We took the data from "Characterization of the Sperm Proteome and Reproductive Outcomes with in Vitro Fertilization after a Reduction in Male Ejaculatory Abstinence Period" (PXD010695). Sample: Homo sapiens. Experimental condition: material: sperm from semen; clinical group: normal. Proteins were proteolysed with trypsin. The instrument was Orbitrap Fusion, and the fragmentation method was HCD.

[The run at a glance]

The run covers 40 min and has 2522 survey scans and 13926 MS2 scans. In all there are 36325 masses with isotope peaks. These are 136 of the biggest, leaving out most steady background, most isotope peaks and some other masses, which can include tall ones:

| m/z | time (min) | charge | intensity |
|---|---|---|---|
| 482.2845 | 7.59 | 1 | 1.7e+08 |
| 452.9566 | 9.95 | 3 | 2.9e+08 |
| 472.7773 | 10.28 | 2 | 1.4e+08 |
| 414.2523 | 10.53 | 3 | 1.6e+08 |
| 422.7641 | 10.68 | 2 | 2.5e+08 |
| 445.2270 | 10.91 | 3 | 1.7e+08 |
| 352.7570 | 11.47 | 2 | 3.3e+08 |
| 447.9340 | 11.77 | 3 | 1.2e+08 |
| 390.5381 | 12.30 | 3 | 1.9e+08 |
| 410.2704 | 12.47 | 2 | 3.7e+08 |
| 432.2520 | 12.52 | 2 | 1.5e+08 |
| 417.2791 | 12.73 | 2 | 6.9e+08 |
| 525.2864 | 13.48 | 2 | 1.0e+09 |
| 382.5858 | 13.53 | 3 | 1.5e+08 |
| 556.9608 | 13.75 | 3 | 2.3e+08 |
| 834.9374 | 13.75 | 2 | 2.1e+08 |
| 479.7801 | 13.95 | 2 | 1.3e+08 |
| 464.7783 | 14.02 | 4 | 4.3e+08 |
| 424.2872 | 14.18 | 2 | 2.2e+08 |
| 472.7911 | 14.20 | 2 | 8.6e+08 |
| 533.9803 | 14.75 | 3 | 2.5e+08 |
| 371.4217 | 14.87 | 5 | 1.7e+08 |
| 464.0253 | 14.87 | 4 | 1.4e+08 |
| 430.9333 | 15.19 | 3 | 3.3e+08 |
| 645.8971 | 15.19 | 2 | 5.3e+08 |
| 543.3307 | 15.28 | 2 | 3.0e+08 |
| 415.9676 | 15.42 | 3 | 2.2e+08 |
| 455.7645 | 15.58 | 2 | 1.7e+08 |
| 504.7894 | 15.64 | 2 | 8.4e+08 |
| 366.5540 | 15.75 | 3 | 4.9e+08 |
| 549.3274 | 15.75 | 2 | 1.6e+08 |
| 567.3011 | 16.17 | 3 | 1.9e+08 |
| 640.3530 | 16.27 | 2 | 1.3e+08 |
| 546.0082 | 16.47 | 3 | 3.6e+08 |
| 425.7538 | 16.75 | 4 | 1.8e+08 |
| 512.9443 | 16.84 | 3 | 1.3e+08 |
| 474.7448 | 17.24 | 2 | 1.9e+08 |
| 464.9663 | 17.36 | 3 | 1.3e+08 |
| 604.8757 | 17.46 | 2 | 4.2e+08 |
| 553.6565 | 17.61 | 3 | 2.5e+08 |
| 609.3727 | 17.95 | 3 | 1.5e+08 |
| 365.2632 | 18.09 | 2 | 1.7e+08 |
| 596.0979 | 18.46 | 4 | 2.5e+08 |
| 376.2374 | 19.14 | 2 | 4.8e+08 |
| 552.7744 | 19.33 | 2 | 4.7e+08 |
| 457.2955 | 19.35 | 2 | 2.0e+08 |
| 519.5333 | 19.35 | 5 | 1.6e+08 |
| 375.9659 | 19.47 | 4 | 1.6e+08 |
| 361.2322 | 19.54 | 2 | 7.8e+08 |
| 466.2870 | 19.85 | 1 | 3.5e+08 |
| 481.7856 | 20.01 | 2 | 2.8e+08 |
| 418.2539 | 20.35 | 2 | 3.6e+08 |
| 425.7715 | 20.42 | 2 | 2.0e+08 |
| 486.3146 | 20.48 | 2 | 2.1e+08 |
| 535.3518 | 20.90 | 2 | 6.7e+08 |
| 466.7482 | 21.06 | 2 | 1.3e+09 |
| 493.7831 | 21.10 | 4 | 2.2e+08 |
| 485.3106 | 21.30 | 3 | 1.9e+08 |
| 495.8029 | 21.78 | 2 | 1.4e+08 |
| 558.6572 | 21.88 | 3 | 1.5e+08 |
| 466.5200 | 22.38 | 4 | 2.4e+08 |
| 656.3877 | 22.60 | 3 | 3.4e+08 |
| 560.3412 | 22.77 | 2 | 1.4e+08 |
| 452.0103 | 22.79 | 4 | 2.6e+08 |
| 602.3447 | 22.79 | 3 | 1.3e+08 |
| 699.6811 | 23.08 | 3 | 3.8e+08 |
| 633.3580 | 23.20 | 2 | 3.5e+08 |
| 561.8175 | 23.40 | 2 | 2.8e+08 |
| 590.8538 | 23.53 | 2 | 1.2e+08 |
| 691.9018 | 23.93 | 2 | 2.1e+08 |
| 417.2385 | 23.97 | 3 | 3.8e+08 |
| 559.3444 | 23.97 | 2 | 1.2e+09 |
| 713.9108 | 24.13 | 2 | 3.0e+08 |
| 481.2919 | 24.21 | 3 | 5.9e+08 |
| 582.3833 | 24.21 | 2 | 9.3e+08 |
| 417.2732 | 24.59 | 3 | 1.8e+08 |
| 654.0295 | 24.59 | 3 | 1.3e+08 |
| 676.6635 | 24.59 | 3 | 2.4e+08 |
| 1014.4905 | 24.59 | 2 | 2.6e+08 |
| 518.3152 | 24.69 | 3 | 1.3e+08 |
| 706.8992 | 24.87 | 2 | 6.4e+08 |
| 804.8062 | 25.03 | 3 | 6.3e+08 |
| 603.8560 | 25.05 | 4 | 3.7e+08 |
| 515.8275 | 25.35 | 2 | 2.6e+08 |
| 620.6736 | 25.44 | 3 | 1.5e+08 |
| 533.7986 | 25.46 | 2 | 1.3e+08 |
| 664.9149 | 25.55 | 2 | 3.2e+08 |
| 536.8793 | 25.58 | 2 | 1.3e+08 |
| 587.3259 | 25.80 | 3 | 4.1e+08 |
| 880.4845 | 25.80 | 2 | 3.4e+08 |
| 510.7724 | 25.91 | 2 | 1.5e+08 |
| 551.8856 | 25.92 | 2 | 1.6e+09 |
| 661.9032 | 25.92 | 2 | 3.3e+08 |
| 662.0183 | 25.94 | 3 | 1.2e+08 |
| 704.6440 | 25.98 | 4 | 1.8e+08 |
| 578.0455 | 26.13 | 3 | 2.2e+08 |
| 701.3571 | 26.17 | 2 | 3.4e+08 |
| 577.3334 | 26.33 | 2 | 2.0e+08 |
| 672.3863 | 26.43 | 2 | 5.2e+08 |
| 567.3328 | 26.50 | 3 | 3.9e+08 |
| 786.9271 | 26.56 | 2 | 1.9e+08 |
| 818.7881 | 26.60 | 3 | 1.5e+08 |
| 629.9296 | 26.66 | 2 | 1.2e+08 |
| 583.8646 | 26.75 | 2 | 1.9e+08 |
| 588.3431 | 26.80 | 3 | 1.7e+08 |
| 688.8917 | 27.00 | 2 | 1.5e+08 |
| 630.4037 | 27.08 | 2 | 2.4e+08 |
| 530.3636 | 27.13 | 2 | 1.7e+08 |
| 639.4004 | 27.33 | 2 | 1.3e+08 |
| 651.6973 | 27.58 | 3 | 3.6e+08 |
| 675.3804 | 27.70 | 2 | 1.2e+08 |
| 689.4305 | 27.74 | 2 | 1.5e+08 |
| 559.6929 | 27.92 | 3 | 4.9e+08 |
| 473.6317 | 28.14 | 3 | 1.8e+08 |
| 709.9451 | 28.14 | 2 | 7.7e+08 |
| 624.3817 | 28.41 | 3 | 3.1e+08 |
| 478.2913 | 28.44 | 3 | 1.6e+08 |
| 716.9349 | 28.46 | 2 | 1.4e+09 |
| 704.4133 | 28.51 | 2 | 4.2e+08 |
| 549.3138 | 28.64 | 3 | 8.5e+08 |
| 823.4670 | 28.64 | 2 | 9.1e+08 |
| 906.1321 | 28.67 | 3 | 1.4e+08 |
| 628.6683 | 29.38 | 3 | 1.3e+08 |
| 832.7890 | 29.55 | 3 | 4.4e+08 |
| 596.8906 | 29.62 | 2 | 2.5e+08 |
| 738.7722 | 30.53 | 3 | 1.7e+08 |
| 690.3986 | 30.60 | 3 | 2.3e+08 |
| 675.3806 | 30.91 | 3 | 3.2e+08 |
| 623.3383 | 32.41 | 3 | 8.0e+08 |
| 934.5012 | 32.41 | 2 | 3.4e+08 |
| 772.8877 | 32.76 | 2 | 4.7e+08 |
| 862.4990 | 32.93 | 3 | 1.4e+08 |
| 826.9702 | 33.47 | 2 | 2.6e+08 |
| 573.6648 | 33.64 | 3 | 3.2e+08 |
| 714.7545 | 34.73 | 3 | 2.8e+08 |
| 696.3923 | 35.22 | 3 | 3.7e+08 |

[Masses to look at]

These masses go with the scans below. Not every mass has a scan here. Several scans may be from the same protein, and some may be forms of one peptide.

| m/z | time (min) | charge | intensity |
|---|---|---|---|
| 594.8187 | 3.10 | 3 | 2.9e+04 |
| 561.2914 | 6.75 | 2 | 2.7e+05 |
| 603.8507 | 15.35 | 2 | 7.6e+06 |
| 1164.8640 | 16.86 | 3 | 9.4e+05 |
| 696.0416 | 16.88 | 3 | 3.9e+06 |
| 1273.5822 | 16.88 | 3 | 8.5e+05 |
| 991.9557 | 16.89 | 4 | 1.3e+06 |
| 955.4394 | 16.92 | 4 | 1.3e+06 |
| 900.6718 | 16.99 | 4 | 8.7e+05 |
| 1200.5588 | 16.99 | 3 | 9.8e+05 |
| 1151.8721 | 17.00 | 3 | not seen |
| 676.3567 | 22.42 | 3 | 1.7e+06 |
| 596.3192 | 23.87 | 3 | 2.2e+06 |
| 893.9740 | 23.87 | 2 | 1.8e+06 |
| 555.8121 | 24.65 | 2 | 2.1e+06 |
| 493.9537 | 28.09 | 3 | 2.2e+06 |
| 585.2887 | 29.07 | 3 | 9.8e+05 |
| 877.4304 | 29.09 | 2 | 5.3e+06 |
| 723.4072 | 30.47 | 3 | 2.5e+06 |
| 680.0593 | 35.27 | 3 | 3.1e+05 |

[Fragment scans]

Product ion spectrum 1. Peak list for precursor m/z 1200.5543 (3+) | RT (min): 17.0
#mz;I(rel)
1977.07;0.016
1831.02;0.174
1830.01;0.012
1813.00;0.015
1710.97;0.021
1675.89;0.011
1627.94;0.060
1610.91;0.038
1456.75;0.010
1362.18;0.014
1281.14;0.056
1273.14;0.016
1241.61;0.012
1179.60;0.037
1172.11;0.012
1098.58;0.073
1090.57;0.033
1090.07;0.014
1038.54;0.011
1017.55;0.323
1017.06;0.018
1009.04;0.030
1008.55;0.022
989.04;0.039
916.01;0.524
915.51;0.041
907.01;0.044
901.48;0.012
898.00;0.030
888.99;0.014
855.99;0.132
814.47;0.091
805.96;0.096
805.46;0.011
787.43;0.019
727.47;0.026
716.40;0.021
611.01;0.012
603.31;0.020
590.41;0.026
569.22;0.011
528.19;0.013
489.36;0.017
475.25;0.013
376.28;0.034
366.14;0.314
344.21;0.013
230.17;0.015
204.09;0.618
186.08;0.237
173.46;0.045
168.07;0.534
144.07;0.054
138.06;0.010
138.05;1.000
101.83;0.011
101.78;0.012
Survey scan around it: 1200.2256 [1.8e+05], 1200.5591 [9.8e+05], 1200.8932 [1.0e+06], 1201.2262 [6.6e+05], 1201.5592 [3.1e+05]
Candidate sequences:
1. [TMT6plex]-NMQIAN[Glycan:HexNAc5Hex5Fuc1]HTLK[TMT6plex], probability 0.90
Protein: Angiotensin-converting enzyme (ACE, P12821)
What each peak is: oxonium HexNAc fragment (138.05) | oxonium HexNAc fragment (144.07) | oxonium HexNAc-2H2O (168.07) | oxonium HexNAc-H2O (186.08) | oxonium HexNAc (204.09) | tag ion (230.17) | b(1) (344.21) | oxonium HexHexNAc (366.14) | y(1) (376.28) | b(2) (475.25) | y(2) (489.36) | oxonium Hex2HexNAc (528.19) | y(3) (590.41) | b(3) (603.31) | Y1^3 (611.01) | b(4) (716.40) | y(4) (727.47) | b(5) (787.43) | Y0^2 (814.47) | b(6) (901.48) | Y1^2 (916.01) | Y1+Fuc^2 (989.04) | Y2^2 (1017.55) | b(7) (1038.54) | Y2+Fuc^2 (1090.57) | Y3^2 (1098.58) | Y4^2 (1179.60) | Y0 (1627.94) | Y1 (1831.02) | Y1+Fuc (1977.07)

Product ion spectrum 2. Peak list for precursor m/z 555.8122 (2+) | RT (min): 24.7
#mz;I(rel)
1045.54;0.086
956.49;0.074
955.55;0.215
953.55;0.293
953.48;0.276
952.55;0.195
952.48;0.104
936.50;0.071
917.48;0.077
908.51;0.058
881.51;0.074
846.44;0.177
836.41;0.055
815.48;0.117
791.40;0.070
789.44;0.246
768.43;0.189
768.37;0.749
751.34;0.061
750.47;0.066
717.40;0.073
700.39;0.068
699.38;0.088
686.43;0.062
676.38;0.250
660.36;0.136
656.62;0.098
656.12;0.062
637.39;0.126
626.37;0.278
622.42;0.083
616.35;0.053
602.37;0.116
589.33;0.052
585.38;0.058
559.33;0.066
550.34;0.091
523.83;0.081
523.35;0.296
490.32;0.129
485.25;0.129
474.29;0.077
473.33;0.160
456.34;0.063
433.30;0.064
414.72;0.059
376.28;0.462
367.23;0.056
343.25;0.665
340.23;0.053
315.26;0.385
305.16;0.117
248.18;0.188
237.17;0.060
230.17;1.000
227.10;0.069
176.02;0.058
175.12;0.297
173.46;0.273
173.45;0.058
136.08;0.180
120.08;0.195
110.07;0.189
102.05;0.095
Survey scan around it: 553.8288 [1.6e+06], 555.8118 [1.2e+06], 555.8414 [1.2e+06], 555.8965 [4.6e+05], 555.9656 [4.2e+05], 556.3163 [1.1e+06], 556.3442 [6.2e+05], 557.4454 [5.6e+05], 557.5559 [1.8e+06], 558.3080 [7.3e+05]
Candidate sequences:
1. [TMT6plex]-LPGEYFR, probability 0.60
Protein: Sulfotransferase 2B1 (SULT2B1, O00204), if the peptide is right
What each peak is: Imm-E (102.05) | Imm-F (120.08) | Imm-Y (136.08) | y(1) (175.12) | tag ion (230.17) | y(2)-NH3 (305.16) | a(1) (315.26) | b(1) (343.25) | y(3) (485.25) | b(4) (626.37) | y(6)-NH3 (751.34) | y(6) (768.37) | b(5) (789.44) | a(6) (908.51) | b(6) (936.50)
Probably mixed in: [TMT6plex]-SLEGTEAQVFK[TMT6plex] (3+, m/z 556.32): y(1) (376.28) | y(2) (523.35) | b(3) (559.33) | b(4) (616.35) | y(3) (622.42) | b(5) (717.40) | y(4) (750.47) | b(6) (846.44) | b(7) (917.48) | b(8) (1045.54)

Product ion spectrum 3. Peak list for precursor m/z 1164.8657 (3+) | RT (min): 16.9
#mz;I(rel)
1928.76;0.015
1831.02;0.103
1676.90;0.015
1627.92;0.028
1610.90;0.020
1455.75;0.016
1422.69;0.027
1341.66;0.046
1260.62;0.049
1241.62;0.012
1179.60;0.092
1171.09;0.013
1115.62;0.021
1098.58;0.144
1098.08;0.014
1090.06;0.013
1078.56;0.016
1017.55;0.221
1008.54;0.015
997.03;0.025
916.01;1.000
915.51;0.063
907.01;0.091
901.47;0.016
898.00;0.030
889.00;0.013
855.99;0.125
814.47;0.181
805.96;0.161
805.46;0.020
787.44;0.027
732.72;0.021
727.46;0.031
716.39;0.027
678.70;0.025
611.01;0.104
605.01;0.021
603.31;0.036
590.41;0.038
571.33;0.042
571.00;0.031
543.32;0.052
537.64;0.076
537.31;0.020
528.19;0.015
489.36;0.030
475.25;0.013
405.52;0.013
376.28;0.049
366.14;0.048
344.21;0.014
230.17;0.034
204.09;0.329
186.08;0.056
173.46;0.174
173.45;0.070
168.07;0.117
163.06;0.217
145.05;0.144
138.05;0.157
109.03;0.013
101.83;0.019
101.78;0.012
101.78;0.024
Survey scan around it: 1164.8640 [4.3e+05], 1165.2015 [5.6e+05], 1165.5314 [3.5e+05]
Candidate sequences:
1. [TMT6plex]-NMQIAN[Glycan:HexNAc2Hex9]HTLK[TMT6plex], probability 0.90
Protein: Angiotensin-converting enzyme (ACE, P12821)
What each peak is: oxonium HexNAc fragment (138.05) | oxonium HexNAc-2H2O (168.07) | oxonium HexNAc-H2O (186.08) | oxonium HexNAc (204.09) | tag ion (230.17) | b(1) (344.21) | oxonium HexHexNAc (366.14) | y(1) (376.28) | b(2) (475.25) | y(2) (489.36) | oxonium Hex2HexNAc (528.19) | Y0^3 (543.32) | y(3) (590.41) | b(3) (603.31) | Y1^3 (611.01) | Y2^3 (678.70) | b(4) (716.39) | y(4) (727.46) | Y3^3 (732.72) | b(5) (787.44) | Y0^2 (814.47) | b(6) (901.47) | Y1^2 (916.01) | Y2^2 (1017.55) | Y3^2 (1098.58) | Y4^2 (1179.60) | Y5^2 (1260.62) | Y0 (1627.92) | Y1 (1831.02)

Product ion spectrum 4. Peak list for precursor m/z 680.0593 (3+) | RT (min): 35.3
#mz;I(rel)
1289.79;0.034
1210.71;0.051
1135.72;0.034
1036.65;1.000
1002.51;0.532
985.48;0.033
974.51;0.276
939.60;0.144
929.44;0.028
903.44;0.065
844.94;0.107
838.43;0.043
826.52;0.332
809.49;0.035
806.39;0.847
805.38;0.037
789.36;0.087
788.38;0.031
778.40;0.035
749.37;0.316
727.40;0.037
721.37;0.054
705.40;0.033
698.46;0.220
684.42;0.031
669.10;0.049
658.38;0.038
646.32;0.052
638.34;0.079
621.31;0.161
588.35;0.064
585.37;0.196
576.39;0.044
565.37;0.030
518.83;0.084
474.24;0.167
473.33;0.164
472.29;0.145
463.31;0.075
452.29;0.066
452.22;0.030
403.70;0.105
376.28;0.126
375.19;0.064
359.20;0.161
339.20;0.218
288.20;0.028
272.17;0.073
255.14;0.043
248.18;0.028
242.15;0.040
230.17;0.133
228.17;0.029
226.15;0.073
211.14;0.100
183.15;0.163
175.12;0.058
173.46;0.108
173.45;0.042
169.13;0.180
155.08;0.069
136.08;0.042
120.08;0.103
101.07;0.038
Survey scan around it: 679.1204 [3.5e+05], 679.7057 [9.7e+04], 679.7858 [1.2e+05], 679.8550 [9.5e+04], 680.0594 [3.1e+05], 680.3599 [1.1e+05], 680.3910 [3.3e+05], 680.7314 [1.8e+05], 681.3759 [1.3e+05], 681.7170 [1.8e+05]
Candidate sequences:
1. [TMT6plex]-EDFQGPVPLQLLLSPR, probability 0.99
Protein: Codanin-1 (CDAN1, Q8IWY9)
What each peak is: Imm-Q (101.07) | Imm-F (120.08) | internal-GP (155.08) | y(1) (175.12) | internal-PL-CO (183.15) | internal-PL (211.14) | tag ion (230.17) | internal-LQ (242.15) | y(2)-NH3 (255.14) | y(2) (272.17) | internal-PLQ (339.20) | y(3) (359.20) | internal-PLQL (452.29) | y(4) (472.29) | b(2) (474.24) | y(9)^2 (518.83) | internal-PLQLL (565.37) | y(5) (585.37) | b(3) (621.31) | y(6) (698.46) | a(4) (721.37) | b(4) (749.37) | a(5) (778.40) | b(5)-H2O (788.38) | b(5)-NH3 (789.36) | b(5) (806.39) | y(7)-NH3 (809.49) | y(7) (826.52) | b(6) (903.44) | y(8) (939.60) | a(7) (974.51) | b(7)-NH3 (985.48) | b(7) (1002.51) | y(9) (1036.65) | y(10) (1135.72) | y(12) (1289.79)

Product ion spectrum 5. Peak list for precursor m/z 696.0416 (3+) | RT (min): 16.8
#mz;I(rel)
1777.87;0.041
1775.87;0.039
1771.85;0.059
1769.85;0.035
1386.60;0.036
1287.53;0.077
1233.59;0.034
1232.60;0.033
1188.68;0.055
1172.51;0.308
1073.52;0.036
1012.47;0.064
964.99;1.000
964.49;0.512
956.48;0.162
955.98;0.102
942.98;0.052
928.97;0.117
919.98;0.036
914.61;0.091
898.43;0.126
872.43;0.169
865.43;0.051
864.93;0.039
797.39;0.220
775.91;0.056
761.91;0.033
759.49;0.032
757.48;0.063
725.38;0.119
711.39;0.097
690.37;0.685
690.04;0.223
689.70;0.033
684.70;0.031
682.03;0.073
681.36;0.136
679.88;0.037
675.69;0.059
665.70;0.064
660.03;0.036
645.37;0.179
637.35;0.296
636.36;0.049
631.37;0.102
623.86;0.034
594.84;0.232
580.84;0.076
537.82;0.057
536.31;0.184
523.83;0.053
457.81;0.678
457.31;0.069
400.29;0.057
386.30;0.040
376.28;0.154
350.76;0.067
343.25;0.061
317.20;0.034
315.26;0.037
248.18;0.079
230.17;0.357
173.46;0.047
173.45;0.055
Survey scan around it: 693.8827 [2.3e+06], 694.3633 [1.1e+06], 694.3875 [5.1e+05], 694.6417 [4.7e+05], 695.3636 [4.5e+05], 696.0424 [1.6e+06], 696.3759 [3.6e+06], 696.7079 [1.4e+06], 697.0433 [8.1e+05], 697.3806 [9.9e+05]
Candidate sequences:
1. [TMT6plex]-IK[TMT6plex]VDC[Carbamidomethyl]NTC[Carbamidomethyl]TC[Carbamidomethyl]K[TMT6plex], probability 0.99
Protein: Mucin-2 (MUC2, Q02817)
What each peak is: tag ion (230.17) | a(1) (315.26) | b(1) (343.25) | b(2)^2 (350.76) | y(1) (376.28) | b(3)^2 (400.29) | b(4)^2 (457.81) | y(2) (536.31) | b(5)^2 (537.82) | b(6)^2 (594.84) | b(7)-H2O^2 (636.36) | y(3) (637.35) | b(7)^2 (645.37) | precursor-H2O^3 (690.04) | precursor-NH3^3 (690.37) | b(8)^2 (725.38) | b(9)^2 (775.91) | y(4) (797.39) | y(10)^2 (872.43) | y(5) (898.43) | b(4) (914.61) | y(6) (1012.47) | y(7) (1172.51) | b(6) (1188.68) | y(8) (1287.53) | y(9) (1386.60)

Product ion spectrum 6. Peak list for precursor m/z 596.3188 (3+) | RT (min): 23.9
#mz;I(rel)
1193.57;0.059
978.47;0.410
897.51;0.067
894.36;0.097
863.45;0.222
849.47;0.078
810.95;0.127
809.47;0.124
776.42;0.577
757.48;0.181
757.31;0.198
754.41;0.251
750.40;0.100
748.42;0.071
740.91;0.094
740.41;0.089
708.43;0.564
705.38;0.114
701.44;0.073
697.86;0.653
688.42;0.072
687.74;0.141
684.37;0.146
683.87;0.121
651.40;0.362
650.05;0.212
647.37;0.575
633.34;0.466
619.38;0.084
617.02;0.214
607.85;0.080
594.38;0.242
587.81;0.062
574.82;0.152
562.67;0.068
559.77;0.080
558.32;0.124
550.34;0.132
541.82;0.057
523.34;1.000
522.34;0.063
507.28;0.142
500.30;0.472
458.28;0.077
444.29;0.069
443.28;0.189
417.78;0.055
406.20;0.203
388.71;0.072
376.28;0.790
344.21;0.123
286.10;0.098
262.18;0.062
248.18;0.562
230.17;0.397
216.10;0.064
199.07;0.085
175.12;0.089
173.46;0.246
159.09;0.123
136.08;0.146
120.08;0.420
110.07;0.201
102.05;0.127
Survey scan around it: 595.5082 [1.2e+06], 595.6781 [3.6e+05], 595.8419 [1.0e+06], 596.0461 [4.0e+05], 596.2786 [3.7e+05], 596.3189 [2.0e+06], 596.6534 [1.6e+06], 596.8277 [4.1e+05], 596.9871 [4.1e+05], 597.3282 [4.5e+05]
Candidate sequences:
1. [TMT6plex]-NVGFESDTGGAFK[TMT6plex], probability 0.99
Protein: Nuclear pore complex protein Nup50 (NUP50, Q9UKX7)
What each peak is: Imm-E (102.05) | Imm-F (120.08) | internal-TGG (216.10) | tag ion (230.17) | y(2)^2 (262.18) | b(1) (344.21) | y(1) (376.28) | b(2) (443.28) | b(3) (500.30) | y(2) (523.34) | y(3) (594.38) | a(4) (619.38) | b(4) (647.37) | y(4) (651.40) | y(5) (708.43) | a(5) (748.42) | b(5) (776.42) | y(6) (809.47) | b(6) (863.45) | b(7) (978.47) | b(10) (1193.57)

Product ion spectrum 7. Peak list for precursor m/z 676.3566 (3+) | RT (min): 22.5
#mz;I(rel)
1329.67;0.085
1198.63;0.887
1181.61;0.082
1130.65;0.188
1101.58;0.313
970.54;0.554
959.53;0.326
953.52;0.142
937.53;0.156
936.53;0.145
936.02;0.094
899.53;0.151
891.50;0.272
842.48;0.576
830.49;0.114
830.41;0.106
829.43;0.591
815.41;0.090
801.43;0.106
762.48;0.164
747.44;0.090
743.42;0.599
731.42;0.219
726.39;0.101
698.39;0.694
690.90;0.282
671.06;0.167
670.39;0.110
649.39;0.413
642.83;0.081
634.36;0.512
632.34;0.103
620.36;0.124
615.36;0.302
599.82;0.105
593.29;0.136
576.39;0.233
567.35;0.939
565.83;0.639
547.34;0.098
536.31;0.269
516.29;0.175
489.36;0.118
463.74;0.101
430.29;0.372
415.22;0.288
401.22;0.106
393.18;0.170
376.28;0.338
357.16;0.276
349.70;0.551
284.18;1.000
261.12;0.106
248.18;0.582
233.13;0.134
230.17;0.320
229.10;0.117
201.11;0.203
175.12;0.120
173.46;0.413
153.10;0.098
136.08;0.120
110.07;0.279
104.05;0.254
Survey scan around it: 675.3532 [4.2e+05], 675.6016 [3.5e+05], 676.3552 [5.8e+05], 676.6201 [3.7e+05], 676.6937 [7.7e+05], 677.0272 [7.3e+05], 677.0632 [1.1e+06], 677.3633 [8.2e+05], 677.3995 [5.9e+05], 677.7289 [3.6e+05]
Candidate sequences:
1. [TMT6plex]-TVHMMPMQVQVQVNR, probability 0.99
Protein: Mucin-2 (MUC2, Q02817)
What each peak is: Imm-M (104.05) | Imm-H (110.07) | y(1) (175.12) | internal-MP-CO (201.11) | internal-MP (229.10) | tag ion (230.17) | b(3)^2 (284.18) | b(4)^2 (349.70) | internal-PMQ (357.16) | b(5)^2 (415.22) | b(2) (430.29) | b(6)^2 (463.74) | y(4) (516.29) | b(3) (567.35) | b(8)^2 (593.29) | y(10)^2 (599.82) | y(5) (615.36) | b(9)^2 (642.83) | a(4) (670.39) | b(4) (698.39) | y(6)-NH3 (726.39) | y(6) (743.42) | a(5) (801.43) | b(5) (829.43) | y(7) (842.48) | y(8)-NH3 (953.52) | y(8) (970.54) | y(9) (1101.58) | y(10)-NH3 (1181.61) | y(10) (1198.63) | y(11) (1329.67)

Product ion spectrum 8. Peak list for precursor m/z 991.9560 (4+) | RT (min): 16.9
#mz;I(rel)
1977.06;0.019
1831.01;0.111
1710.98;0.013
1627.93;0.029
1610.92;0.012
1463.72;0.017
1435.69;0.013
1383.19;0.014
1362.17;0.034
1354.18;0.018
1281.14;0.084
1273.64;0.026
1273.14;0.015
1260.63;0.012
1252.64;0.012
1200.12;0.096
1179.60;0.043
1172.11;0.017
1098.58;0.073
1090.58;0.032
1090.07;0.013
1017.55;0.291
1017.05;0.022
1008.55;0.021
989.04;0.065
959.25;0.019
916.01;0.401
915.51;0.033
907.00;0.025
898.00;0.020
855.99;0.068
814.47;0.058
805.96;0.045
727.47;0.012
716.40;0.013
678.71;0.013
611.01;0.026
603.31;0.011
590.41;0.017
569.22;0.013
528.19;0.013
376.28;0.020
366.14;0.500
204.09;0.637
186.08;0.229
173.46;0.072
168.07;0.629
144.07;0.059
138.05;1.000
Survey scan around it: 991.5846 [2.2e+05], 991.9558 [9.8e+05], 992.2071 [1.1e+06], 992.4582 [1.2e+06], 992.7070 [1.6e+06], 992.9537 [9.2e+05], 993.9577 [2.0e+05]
Candidate sequences:
1. [TMT6plex]-NMQIAN[Glycan:HexNAc6Hex6Fuc1]HTLK[TMT6plex], probability 0.90
Protein: Angiotensin-converting enzyme (ACE, P12821)
What each peak is: oxonium HexNAc fragment (138.05) | oxonium HexNAc fragment (144.07) | oxonium HexNAc-2H2O (168.07) | oxonium HexNAc-H2O (186.08) | oxonium HexNAc (204.09) | oxonium HexHexNAc (366.14) | y(1) (376.28) | oxonium Hex2HexNAc (528.19) | y(3) (590.41) | b(3) (603.31) | Y1^3 (611.01) | Y2^3 (678.71) | b(4) (716.40) | y(4) (727.47) | Y0^2 (814.47) | Y1^2 (916.01) | Y1+Fuc^2 (989.04) | Y2^2 (1017.55) | Y2+Fuc^2 (1090.58) | Y3^2 (1098.58) | Y4^2 (1179.60) | Y5^2 (1260.63) | Y0 (1627.93) | Y1 (1831.01) | Y1+Fuc (1977.06)

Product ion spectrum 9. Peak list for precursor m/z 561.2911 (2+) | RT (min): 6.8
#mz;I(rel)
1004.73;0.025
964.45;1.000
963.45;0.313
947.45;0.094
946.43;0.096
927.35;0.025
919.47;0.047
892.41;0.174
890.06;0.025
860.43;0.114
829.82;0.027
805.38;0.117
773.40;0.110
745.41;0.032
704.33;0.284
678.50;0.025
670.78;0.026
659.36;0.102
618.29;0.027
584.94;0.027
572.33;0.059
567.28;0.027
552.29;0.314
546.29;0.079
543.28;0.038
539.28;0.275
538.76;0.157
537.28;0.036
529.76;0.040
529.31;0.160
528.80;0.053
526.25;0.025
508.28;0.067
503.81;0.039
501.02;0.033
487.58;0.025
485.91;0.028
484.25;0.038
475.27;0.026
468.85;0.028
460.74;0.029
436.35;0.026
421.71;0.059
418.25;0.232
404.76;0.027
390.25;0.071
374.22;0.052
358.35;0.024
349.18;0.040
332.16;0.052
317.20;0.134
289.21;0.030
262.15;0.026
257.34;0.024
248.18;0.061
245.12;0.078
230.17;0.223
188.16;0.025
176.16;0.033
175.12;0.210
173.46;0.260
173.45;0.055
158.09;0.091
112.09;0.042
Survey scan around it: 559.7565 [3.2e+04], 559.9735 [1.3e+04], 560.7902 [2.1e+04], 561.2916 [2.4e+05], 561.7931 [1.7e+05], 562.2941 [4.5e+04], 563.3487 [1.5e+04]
Candidate sequences:
1. [TMT6plex]-STPGSNSSR, probability 0.99
Protein: Isoform 2 of Zinc finger protein 185 (ZNF185, O15231-2)
What each peak is: Imm-R-NH3 (112.09) | y(1)-NH3 (158.09) | y(1) (175.12) | tag ion (230.17) | y(2)-NH3 (245.12) | y(2) (262.15) | a(1) (289.21) | b(1) (317.20) | y(3)-NH3 (332.16) | y(3) (349.18) | a(2) (390.25) | b(2) (418.25) | precursor-H2O^2 (552.29) | b(4) (572.33) | b(5) (659.36) | y(7) (704.33) | a(6) (745.41) | b(6) (773.40) | y(8) (805.38) | b(7) (860.43)

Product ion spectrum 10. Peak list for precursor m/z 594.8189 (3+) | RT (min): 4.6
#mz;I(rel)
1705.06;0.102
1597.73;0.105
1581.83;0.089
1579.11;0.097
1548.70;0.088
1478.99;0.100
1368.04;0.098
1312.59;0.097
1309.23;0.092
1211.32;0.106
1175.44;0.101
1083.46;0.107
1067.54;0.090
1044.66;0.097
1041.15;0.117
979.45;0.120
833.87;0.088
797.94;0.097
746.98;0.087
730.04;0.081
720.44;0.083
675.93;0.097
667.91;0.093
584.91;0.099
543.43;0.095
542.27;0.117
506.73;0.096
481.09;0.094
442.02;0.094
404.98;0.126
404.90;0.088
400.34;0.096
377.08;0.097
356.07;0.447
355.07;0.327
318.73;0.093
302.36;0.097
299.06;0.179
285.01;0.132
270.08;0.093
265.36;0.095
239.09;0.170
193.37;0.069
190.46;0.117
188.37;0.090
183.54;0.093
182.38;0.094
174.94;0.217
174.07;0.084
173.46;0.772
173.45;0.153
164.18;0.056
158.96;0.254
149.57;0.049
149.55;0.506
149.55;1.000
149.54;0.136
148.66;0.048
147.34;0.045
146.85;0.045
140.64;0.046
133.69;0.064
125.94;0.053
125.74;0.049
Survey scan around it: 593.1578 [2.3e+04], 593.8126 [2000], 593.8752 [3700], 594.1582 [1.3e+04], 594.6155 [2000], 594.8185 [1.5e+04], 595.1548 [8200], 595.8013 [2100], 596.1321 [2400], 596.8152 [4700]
Candidate sequences: unassigned

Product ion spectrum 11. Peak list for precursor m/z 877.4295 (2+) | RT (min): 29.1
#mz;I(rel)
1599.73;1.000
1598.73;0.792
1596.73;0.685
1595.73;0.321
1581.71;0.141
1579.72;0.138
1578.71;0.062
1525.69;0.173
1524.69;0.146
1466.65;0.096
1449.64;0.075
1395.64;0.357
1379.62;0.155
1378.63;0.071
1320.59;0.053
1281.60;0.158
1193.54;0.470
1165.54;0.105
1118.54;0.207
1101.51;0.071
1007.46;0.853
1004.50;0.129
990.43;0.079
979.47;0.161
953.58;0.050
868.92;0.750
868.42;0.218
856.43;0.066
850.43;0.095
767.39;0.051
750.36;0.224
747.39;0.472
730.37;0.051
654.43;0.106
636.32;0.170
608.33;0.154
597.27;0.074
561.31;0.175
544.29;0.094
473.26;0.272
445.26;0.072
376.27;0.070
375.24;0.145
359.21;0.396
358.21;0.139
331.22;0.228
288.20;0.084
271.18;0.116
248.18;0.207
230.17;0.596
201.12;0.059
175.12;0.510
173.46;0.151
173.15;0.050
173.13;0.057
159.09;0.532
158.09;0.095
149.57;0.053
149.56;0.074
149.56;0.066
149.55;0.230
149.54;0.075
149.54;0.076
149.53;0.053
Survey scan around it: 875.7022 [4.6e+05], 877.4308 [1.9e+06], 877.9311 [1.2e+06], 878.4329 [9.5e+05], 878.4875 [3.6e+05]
Candidate sequences:
1. [TMT6plex]-ENYNQEWWSLR, probability 0.99
Protein: Angiotensin-converting enzyme (ACE, P12821)
What each peak is: y(1)-NH3 (158.09) | Imm-W (159.09) | internal-SL-CO (173.13) | y(1) (175.12) | internal-SL (201.12) | tag ion (230.17) | y(2)-NH3 (271.18) | y(2) (288.20) | a(1) (331.22) | y(3)-NH3 (358.21) | b(1) (359.21) | y(3) (375.24) | a(2) (445.26) | b(2) (473.26) | y(4)-NH3 (544.29) | y(4) (561.31) | a(3) (608.33) | b(3) (636.32) | y(5)-NH3 (730.37) | y(5) (747.39) | b(4) (750.36) | precursor-H2O^2 (868.42) | precursor-NH3^2 (868.92) | a(6) (979.47) | b(6)-NH3 (990.43) | y(7) (1004.50) | b(6) (1007.46) | y(8)-NH3 (1101.51) | y(8) (1118.54) | a(7) (1165.54) | b(7) (1193.54) | y(9) (1281.60) | y(10)-NH3 (1378.63) | b(8) (1379.62) | y(10) (1395.64) | b(9)-NH3 (1449.64) | b(9) (1466.65)

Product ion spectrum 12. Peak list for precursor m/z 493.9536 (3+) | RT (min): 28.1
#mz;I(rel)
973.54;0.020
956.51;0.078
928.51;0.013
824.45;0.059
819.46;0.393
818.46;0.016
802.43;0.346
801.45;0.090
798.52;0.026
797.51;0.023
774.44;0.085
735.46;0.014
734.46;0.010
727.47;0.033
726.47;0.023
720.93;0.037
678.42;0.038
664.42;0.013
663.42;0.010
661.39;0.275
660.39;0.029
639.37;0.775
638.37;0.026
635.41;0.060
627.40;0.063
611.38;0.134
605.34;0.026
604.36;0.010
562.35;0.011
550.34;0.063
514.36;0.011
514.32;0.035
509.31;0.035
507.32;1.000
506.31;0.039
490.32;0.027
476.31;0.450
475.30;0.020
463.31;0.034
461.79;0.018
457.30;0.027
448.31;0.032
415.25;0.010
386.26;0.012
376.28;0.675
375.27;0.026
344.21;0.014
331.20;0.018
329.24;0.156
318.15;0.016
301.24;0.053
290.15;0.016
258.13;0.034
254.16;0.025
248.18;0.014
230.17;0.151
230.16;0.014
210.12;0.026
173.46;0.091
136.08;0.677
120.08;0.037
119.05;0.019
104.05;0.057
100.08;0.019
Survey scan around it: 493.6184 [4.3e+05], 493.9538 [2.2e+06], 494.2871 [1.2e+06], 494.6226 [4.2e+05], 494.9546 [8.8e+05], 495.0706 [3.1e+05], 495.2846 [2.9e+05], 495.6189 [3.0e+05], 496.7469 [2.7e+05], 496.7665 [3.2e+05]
Candidate sequences: no peptide assigned

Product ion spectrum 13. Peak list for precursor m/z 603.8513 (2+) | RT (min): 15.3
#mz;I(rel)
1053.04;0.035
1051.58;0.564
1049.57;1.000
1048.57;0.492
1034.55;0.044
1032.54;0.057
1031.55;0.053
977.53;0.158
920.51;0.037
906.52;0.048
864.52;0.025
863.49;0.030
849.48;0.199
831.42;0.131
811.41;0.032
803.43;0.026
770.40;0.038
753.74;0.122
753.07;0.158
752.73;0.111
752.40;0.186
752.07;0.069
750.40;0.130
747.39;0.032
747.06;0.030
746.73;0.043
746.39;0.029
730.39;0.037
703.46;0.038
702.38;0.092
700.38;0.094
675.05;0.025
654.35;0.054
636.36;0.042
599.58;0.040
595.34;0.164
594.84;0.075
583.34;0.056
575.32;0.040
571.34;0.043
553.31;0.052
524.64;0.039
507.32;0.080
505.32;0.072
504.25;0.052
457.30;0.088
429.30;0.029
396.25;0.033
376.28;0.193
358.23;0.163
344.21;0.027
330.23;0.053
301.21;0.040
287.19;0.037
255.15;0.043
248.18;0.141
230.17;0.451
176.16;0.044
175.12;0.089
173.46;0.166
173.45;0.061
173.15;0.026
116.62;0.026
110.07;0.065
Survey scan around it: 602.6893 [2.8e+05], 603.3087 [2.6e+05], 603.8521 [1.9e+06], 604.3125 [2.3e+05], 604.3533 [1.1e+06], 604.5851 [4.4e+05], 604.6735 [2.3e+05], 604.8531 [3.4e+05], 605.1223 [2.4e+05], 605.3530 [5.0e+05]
Candidate sequences:
1. [TMT6plex]-GGC[Carbamidomethyl]VVEK[TMT6plex], probability 0.90
Protein: Mucin-2 (MUC2, Q02817)
What each peak is: tag ion (230.17) | b(1) (287.19) | b(2) (344.21) | y(1) (376.28) | b(3) (504.25) | y(2) (505.32) | precursor-H2O^2 (594.84) | precursor-NH3^2 (595.34) | b(5) (702.38) | y(4) (703.46) | a(6) (803.43) | b(6) (831.42) | y(5) (863.49) | y(6) (920.51)

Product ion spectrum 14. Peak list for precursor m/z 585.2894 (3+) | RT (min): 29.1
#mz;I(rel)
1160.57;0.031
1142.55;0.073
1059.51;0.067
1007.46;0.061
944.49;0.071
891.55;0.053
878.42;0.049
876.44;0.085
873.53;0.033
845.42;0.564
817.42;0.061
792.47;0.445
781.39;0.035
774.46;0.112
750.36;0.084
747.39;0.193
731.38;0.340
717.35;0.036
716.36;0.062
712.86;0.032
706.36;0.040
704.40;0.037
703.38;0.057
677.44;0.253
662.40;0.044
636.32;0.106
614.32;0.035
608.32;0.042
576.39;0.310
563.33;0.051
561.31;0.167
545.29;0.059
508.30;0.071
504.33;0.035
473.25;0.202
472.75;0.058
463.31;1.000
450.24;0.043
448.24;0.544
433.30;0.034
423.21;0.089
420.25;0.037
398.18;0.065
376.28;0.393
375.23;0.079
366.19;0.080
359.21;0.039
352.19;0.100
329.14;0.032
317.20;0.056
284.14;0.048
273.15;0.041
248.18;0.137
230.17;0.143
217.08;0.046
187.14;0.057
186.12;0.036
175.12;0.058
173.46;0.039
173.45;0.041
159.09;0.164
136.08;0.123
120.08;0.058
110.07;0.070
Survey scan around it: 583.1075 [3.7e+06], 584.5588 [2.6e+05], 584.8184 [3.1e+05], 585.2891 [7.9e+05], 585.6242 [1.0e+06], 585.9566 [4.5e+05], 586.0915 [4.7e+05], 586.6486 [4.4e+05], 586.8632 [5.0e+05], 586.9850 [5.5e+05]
Same neutral mass as scan 11, in a different charge state and at about the same time. Shared peaks include that scan's b(2), b(3), b(4), b(6), y(1), y(3), y(4) and y(5).
Candidate sequences:
1. [TMT6plex]-ENYNQEWWSLR, probability 0.99
Protein: Angiotensin-converting enzyme (ACE, P12821)
What each peak is: Imm-Y (136.08) | Imm-W (159.09) | y(1) (175.12) | tag ion (230.17) | b(1) (359.21) | y(3) (375.23) | b(2) (473.25) | y(4) (561.31) | a(3) (608.32) | b(3) (636.32) | y(5) (747.39) | b(4) (750.36) | y(6) (876.44) | b(5) (878.42) | b(6) (1007.46)

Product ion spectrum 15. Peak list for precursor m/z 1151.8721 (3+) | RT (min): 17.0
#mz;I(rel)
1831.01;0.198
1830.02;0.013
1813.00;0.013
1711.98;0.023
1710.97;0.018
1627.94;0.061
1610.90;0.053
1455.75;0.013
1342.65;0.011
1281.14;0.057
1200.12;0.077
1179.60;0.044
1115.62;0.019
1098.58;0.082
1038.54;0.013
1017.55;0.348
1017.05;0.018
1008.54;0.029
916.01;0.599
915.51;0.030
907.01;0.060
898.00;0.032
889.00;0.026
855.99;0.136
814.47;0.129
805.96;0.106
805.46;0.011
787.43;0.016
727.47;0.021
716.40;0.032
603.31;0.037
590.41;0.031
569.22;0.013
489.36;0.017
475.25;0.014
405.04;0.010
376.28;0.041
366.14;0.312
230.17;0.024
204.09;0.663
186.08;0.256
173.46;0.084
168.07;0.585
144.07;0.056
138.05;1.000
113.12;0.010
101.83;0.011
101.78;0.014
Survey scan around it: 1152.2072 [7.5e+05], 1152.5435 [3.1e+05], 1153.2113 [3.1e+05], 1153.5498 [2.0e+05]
Candidate sequences:
1. [TMT6plex]-NMQIAN[Glycan:HexNAc5Hex5]HTLK[TMT6plex], probability 0.90
Protein: Angiotensin-converting enzyme (ACE, P12821)
What each peak is: oxonium HexNAc fragment (138.05) | oxonium HexNAc fragment (144.07) | oxonium HexNAc-2H2O (168.07) | oxonium HexNAc-H2O (186.08) | oxonium HexNAc (204.09) | tag ion (230.17) | oxonium HexHexNAc (366.14) | y(1) (376.28) | b(2) (475.25) | y(2) (489.36) | y(3) (590.41) | b(3) (603.31) | b(4) (716.40) | y(4) (727.47) | b(5) (787.43) | Y0^2 (814.47) | Y1^2 (916.01) | Y2^2 (1017.55) | b(7) (1038.54) | Y3^2 (1098.58) | Y4^2 (1179.60) | Y0 (1627.94) | Y1 (1831.01)

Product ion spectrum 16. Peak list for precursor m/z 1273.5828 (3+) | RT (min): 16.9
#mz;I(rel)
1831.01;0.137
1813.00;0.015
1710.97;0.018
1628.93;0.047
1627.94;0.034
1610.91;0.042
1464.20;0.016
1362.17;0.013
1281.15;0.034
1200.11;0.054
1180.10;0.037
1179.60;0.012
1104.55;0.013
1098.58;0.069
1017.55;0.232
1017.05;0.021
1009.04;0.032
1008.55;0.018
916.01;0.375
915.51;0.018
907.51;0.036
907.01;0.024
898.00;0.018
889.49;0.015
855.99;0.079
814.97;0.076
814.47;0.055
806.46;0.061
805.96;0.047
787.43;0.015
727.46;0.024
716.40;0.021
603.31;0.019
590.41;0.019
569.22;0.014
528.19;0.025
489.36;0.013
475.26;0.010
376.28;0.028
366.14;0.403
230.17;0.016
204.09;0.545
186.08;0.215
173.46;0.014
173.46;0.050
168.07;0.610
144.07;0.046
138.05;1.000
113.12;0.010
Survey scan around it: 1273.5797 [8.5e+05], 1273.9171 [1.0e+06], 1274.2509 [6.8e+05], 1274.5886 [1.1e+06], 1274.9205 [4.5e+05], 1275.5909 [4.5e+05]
Candidate sequences:
1. [TMT6plex]-NMQIAN[Glycan:HexNAc6Hex6]HTLK[TMT6plex], probability 0.90
Protein: Angiotensin-converting enzyme (ACE, P12821)
What each peak is: oxonium HexNAc fragment (138.05) | oxonium HexNAc fragment (144.07) | oxonium HexNAc-2H2O (168.07) | oxonium HexNAc-H2O (186.08) | oxonium HexNAc (204.09) | tag ion (230.17) | oxonium HexHexNAc (366.14) | y(1) (376.28) | b(2) (475.26) | y(2) (489.36) | oxonium Hex2HexNAc (528.19) | y(3) (590.41) | b(3) (603.31) | b(4) (716.40) | y(4) (727.46) | b(5) (787.43) | Y0^2 (814.47) | Y0^2 iso1 (814.97) | Y1^2 (916.01) | Y2^2 (1017.55) | Y3^2 (1098.58) | Y4^2 (1179.60) | Y0 (1627.94) | Y0 iso1 (1628.93) | Y1 (1831.01)

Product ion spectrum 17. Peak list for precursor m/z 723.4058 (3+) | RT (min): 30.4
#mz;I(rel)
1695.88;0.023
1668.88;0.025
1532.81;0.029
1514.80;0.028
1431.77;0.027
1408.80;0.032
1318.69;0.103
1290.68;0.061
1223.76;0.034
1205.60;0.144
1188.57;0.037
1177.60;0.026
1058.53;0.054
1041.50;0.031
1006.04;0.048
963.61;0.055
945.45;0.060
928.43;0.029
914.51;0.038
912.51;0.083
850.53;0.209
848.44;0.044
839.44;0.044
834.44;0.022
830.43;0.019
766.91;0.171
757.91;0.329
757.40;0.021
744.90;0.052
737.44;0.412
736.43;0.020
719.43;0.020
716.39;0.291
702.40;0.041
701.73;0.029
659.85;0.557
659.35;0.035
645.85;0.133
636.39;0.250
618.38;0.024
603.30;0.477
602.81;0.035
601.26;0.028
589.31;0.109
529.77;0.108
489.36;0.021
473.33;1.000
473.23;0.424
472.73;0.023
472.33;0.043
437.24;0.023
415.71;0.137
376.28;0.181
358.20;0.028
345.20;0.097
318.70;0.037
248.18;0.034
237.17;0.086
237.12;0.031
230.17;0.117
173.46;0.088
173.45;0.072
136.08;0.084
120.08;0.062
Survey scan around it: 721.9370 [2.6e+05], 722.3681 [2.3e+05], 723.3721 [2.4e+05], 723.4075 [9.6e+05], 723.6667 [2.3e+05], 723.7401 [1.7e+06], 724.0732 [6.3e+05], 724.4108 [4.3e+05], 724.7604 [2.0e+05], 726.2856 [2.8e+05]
Candidate sequences:
1. [TMT6plex]-DVRDDDIFIITYPK[TMT6plex], probability 0.99
Protein: Sulfotransferase 2B1 (SULT2B1, O00204)
What each peak is: Imm-F (120.08) | Imm-Y (136.08) | tag ion (230.17) | y(2)^2 (237.17) | y(3)^2 (318.70) | b(1) (345.20) | b(4)^2 (358.20) | y(1) (376.28) | b(5)^2 (415.71) | b(6)^2 (473.23) | y(2) (473.33) | b(7)^2 (529.77) | b(8)^2 (603.30) | y(3)-H2O (618.38) | y(3) (636.39) | b(9)^2 (659.85) | b(10)^2 (716.39) | y(4)-H2O (719.43) | y(4) (737.44) | b(11)-H2O^2 (757.91) | b(11)^2 (766.91) | b(5) (830.43) | b(12)-H2O^2 (839.44) | b(12)^2 (848.44) | y(5) (850.53) | y(13)^2 (912.51) | b(6)-NH3 (928.43) | b(6) (945.45) | y(6) (963.61) | b(7)-NH3 (1041.50) | b(7) (1058.53) | a(8) (1177.60) | b(8)-NH3 (1188.57) | b(8) (1205.60) | y(8) (1223.76) | a(9) (1290.68) | b(9) (1318.69) | b(10) (1431.77) | b(11)-H2O (1514.80) | b(11) (1532.81) | b(12) (1695.88)

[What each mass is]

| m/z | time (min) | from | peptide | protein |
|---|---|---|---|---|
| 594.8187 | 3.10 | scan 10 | unassigned | - |
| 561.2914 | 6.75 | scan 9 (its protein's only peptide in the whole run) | [TMT6plex]-STPGSNSSR | ZNF185 (rests on one peptide) |
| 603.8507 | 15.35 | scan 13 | [TMT6plex]-GGC[Carbamidomethyl]VVEK[TMT6plex] | MUC2 |
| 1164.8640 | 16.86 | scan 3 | [TMT6plex]-NMQIAN[Glycan:HexNAc2Hex9]HTLK[TMT6plex] | ACE |
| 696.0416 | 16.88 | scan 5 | [TMT6plex]-IK[TMT6plex]VDC[Carbamidomethyl]NTC[Carbamidomethyl]TC[Carbamidomethyl]K[TMT6plex] | MUC2 |
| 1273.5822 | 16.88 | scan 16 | [TMT6plex]-NMQIAN[Glycan:HexNAc6Hex6]HTLK[TMT6plex] | ACE |
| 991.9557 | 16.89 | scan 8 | [TMT6plex]-NMQIAN[Glycan:HexNAc6Hex6Fuc1]HTLK[TMT6plex] | ACE |
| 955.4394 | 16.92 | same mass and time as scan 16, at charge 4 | [TMT6plex]-NMQIAN[Glycan:HexNAc6Hex6]HTLK[TMT6plex] | ACE |
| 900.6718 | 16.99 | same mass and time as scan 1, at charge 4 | [TMT6plex]-NMQIAN[Glycan:HexNAc5Hex5Fuc1]HTLK[TMT6plex] | ACE |
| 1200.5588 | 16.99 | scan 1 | [TMT6plex]-NMQIAN[Glycan:HexNAc5Hex5Fuc1]HTLK[TMT6plex] | ACE |
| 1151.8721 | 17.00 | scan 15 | [TMT6plex]-NMQIAN[Glycan:HexNAc5Hex5]HTLK[TMT6plex] | ACE |
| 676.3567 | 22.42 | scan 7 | [TMT6plex]-TVHMMPMQVQVQVNR | MUC2 |
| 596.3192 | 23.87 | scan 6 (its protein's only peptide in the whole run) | [TMT6plex]-NVGFESDTGGAFK[TMT6plex] | NUP50 (rests on one peptide) |
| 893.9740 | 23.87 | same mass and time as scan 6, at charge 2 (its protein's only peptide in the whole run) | [TMT6plex]-NVGFESDTGGAFK[TMT6plex] | NUP50 (rests on one peptide) |
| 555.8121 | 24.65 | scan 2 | [TMT6plex]-LPGEYFR (uncertain) | SULT2B1, if the peptide is right |
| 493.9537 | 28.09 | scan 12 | unassigned | - |
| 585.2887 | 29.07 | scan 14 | [TMT6plex]-ENYNQEWWSLR | ACE |
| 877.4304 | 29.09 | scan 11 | [TMT6plex]-ENYNQEWWSLR | ACE |
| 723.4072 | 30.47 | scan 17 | [TMT6plex]-DVRDDDIFIITYPK[TMT6plex] | SULT2B1 |
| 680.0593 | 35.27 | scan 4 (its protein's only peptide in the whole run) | [TMT6plex]-EDFQGPVPLQLLLSPR | CDAN1 (rests on one peptide) |

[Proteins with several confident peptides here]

- Scans 1, 3, 8, 11, 14, 15 and 16: 2 peptides of Angiotensin-converting enzyme (ACE, P12821). These scans cover residues 690-699 and 1084-1094 of its 1306 residues.
- Scans 5, 7 and 13: 3 peptides of Mucin-2 (MUC2, Q02817). These scans cover residues 812-818, 835-845 and 4662-4676 of its 5289 residues.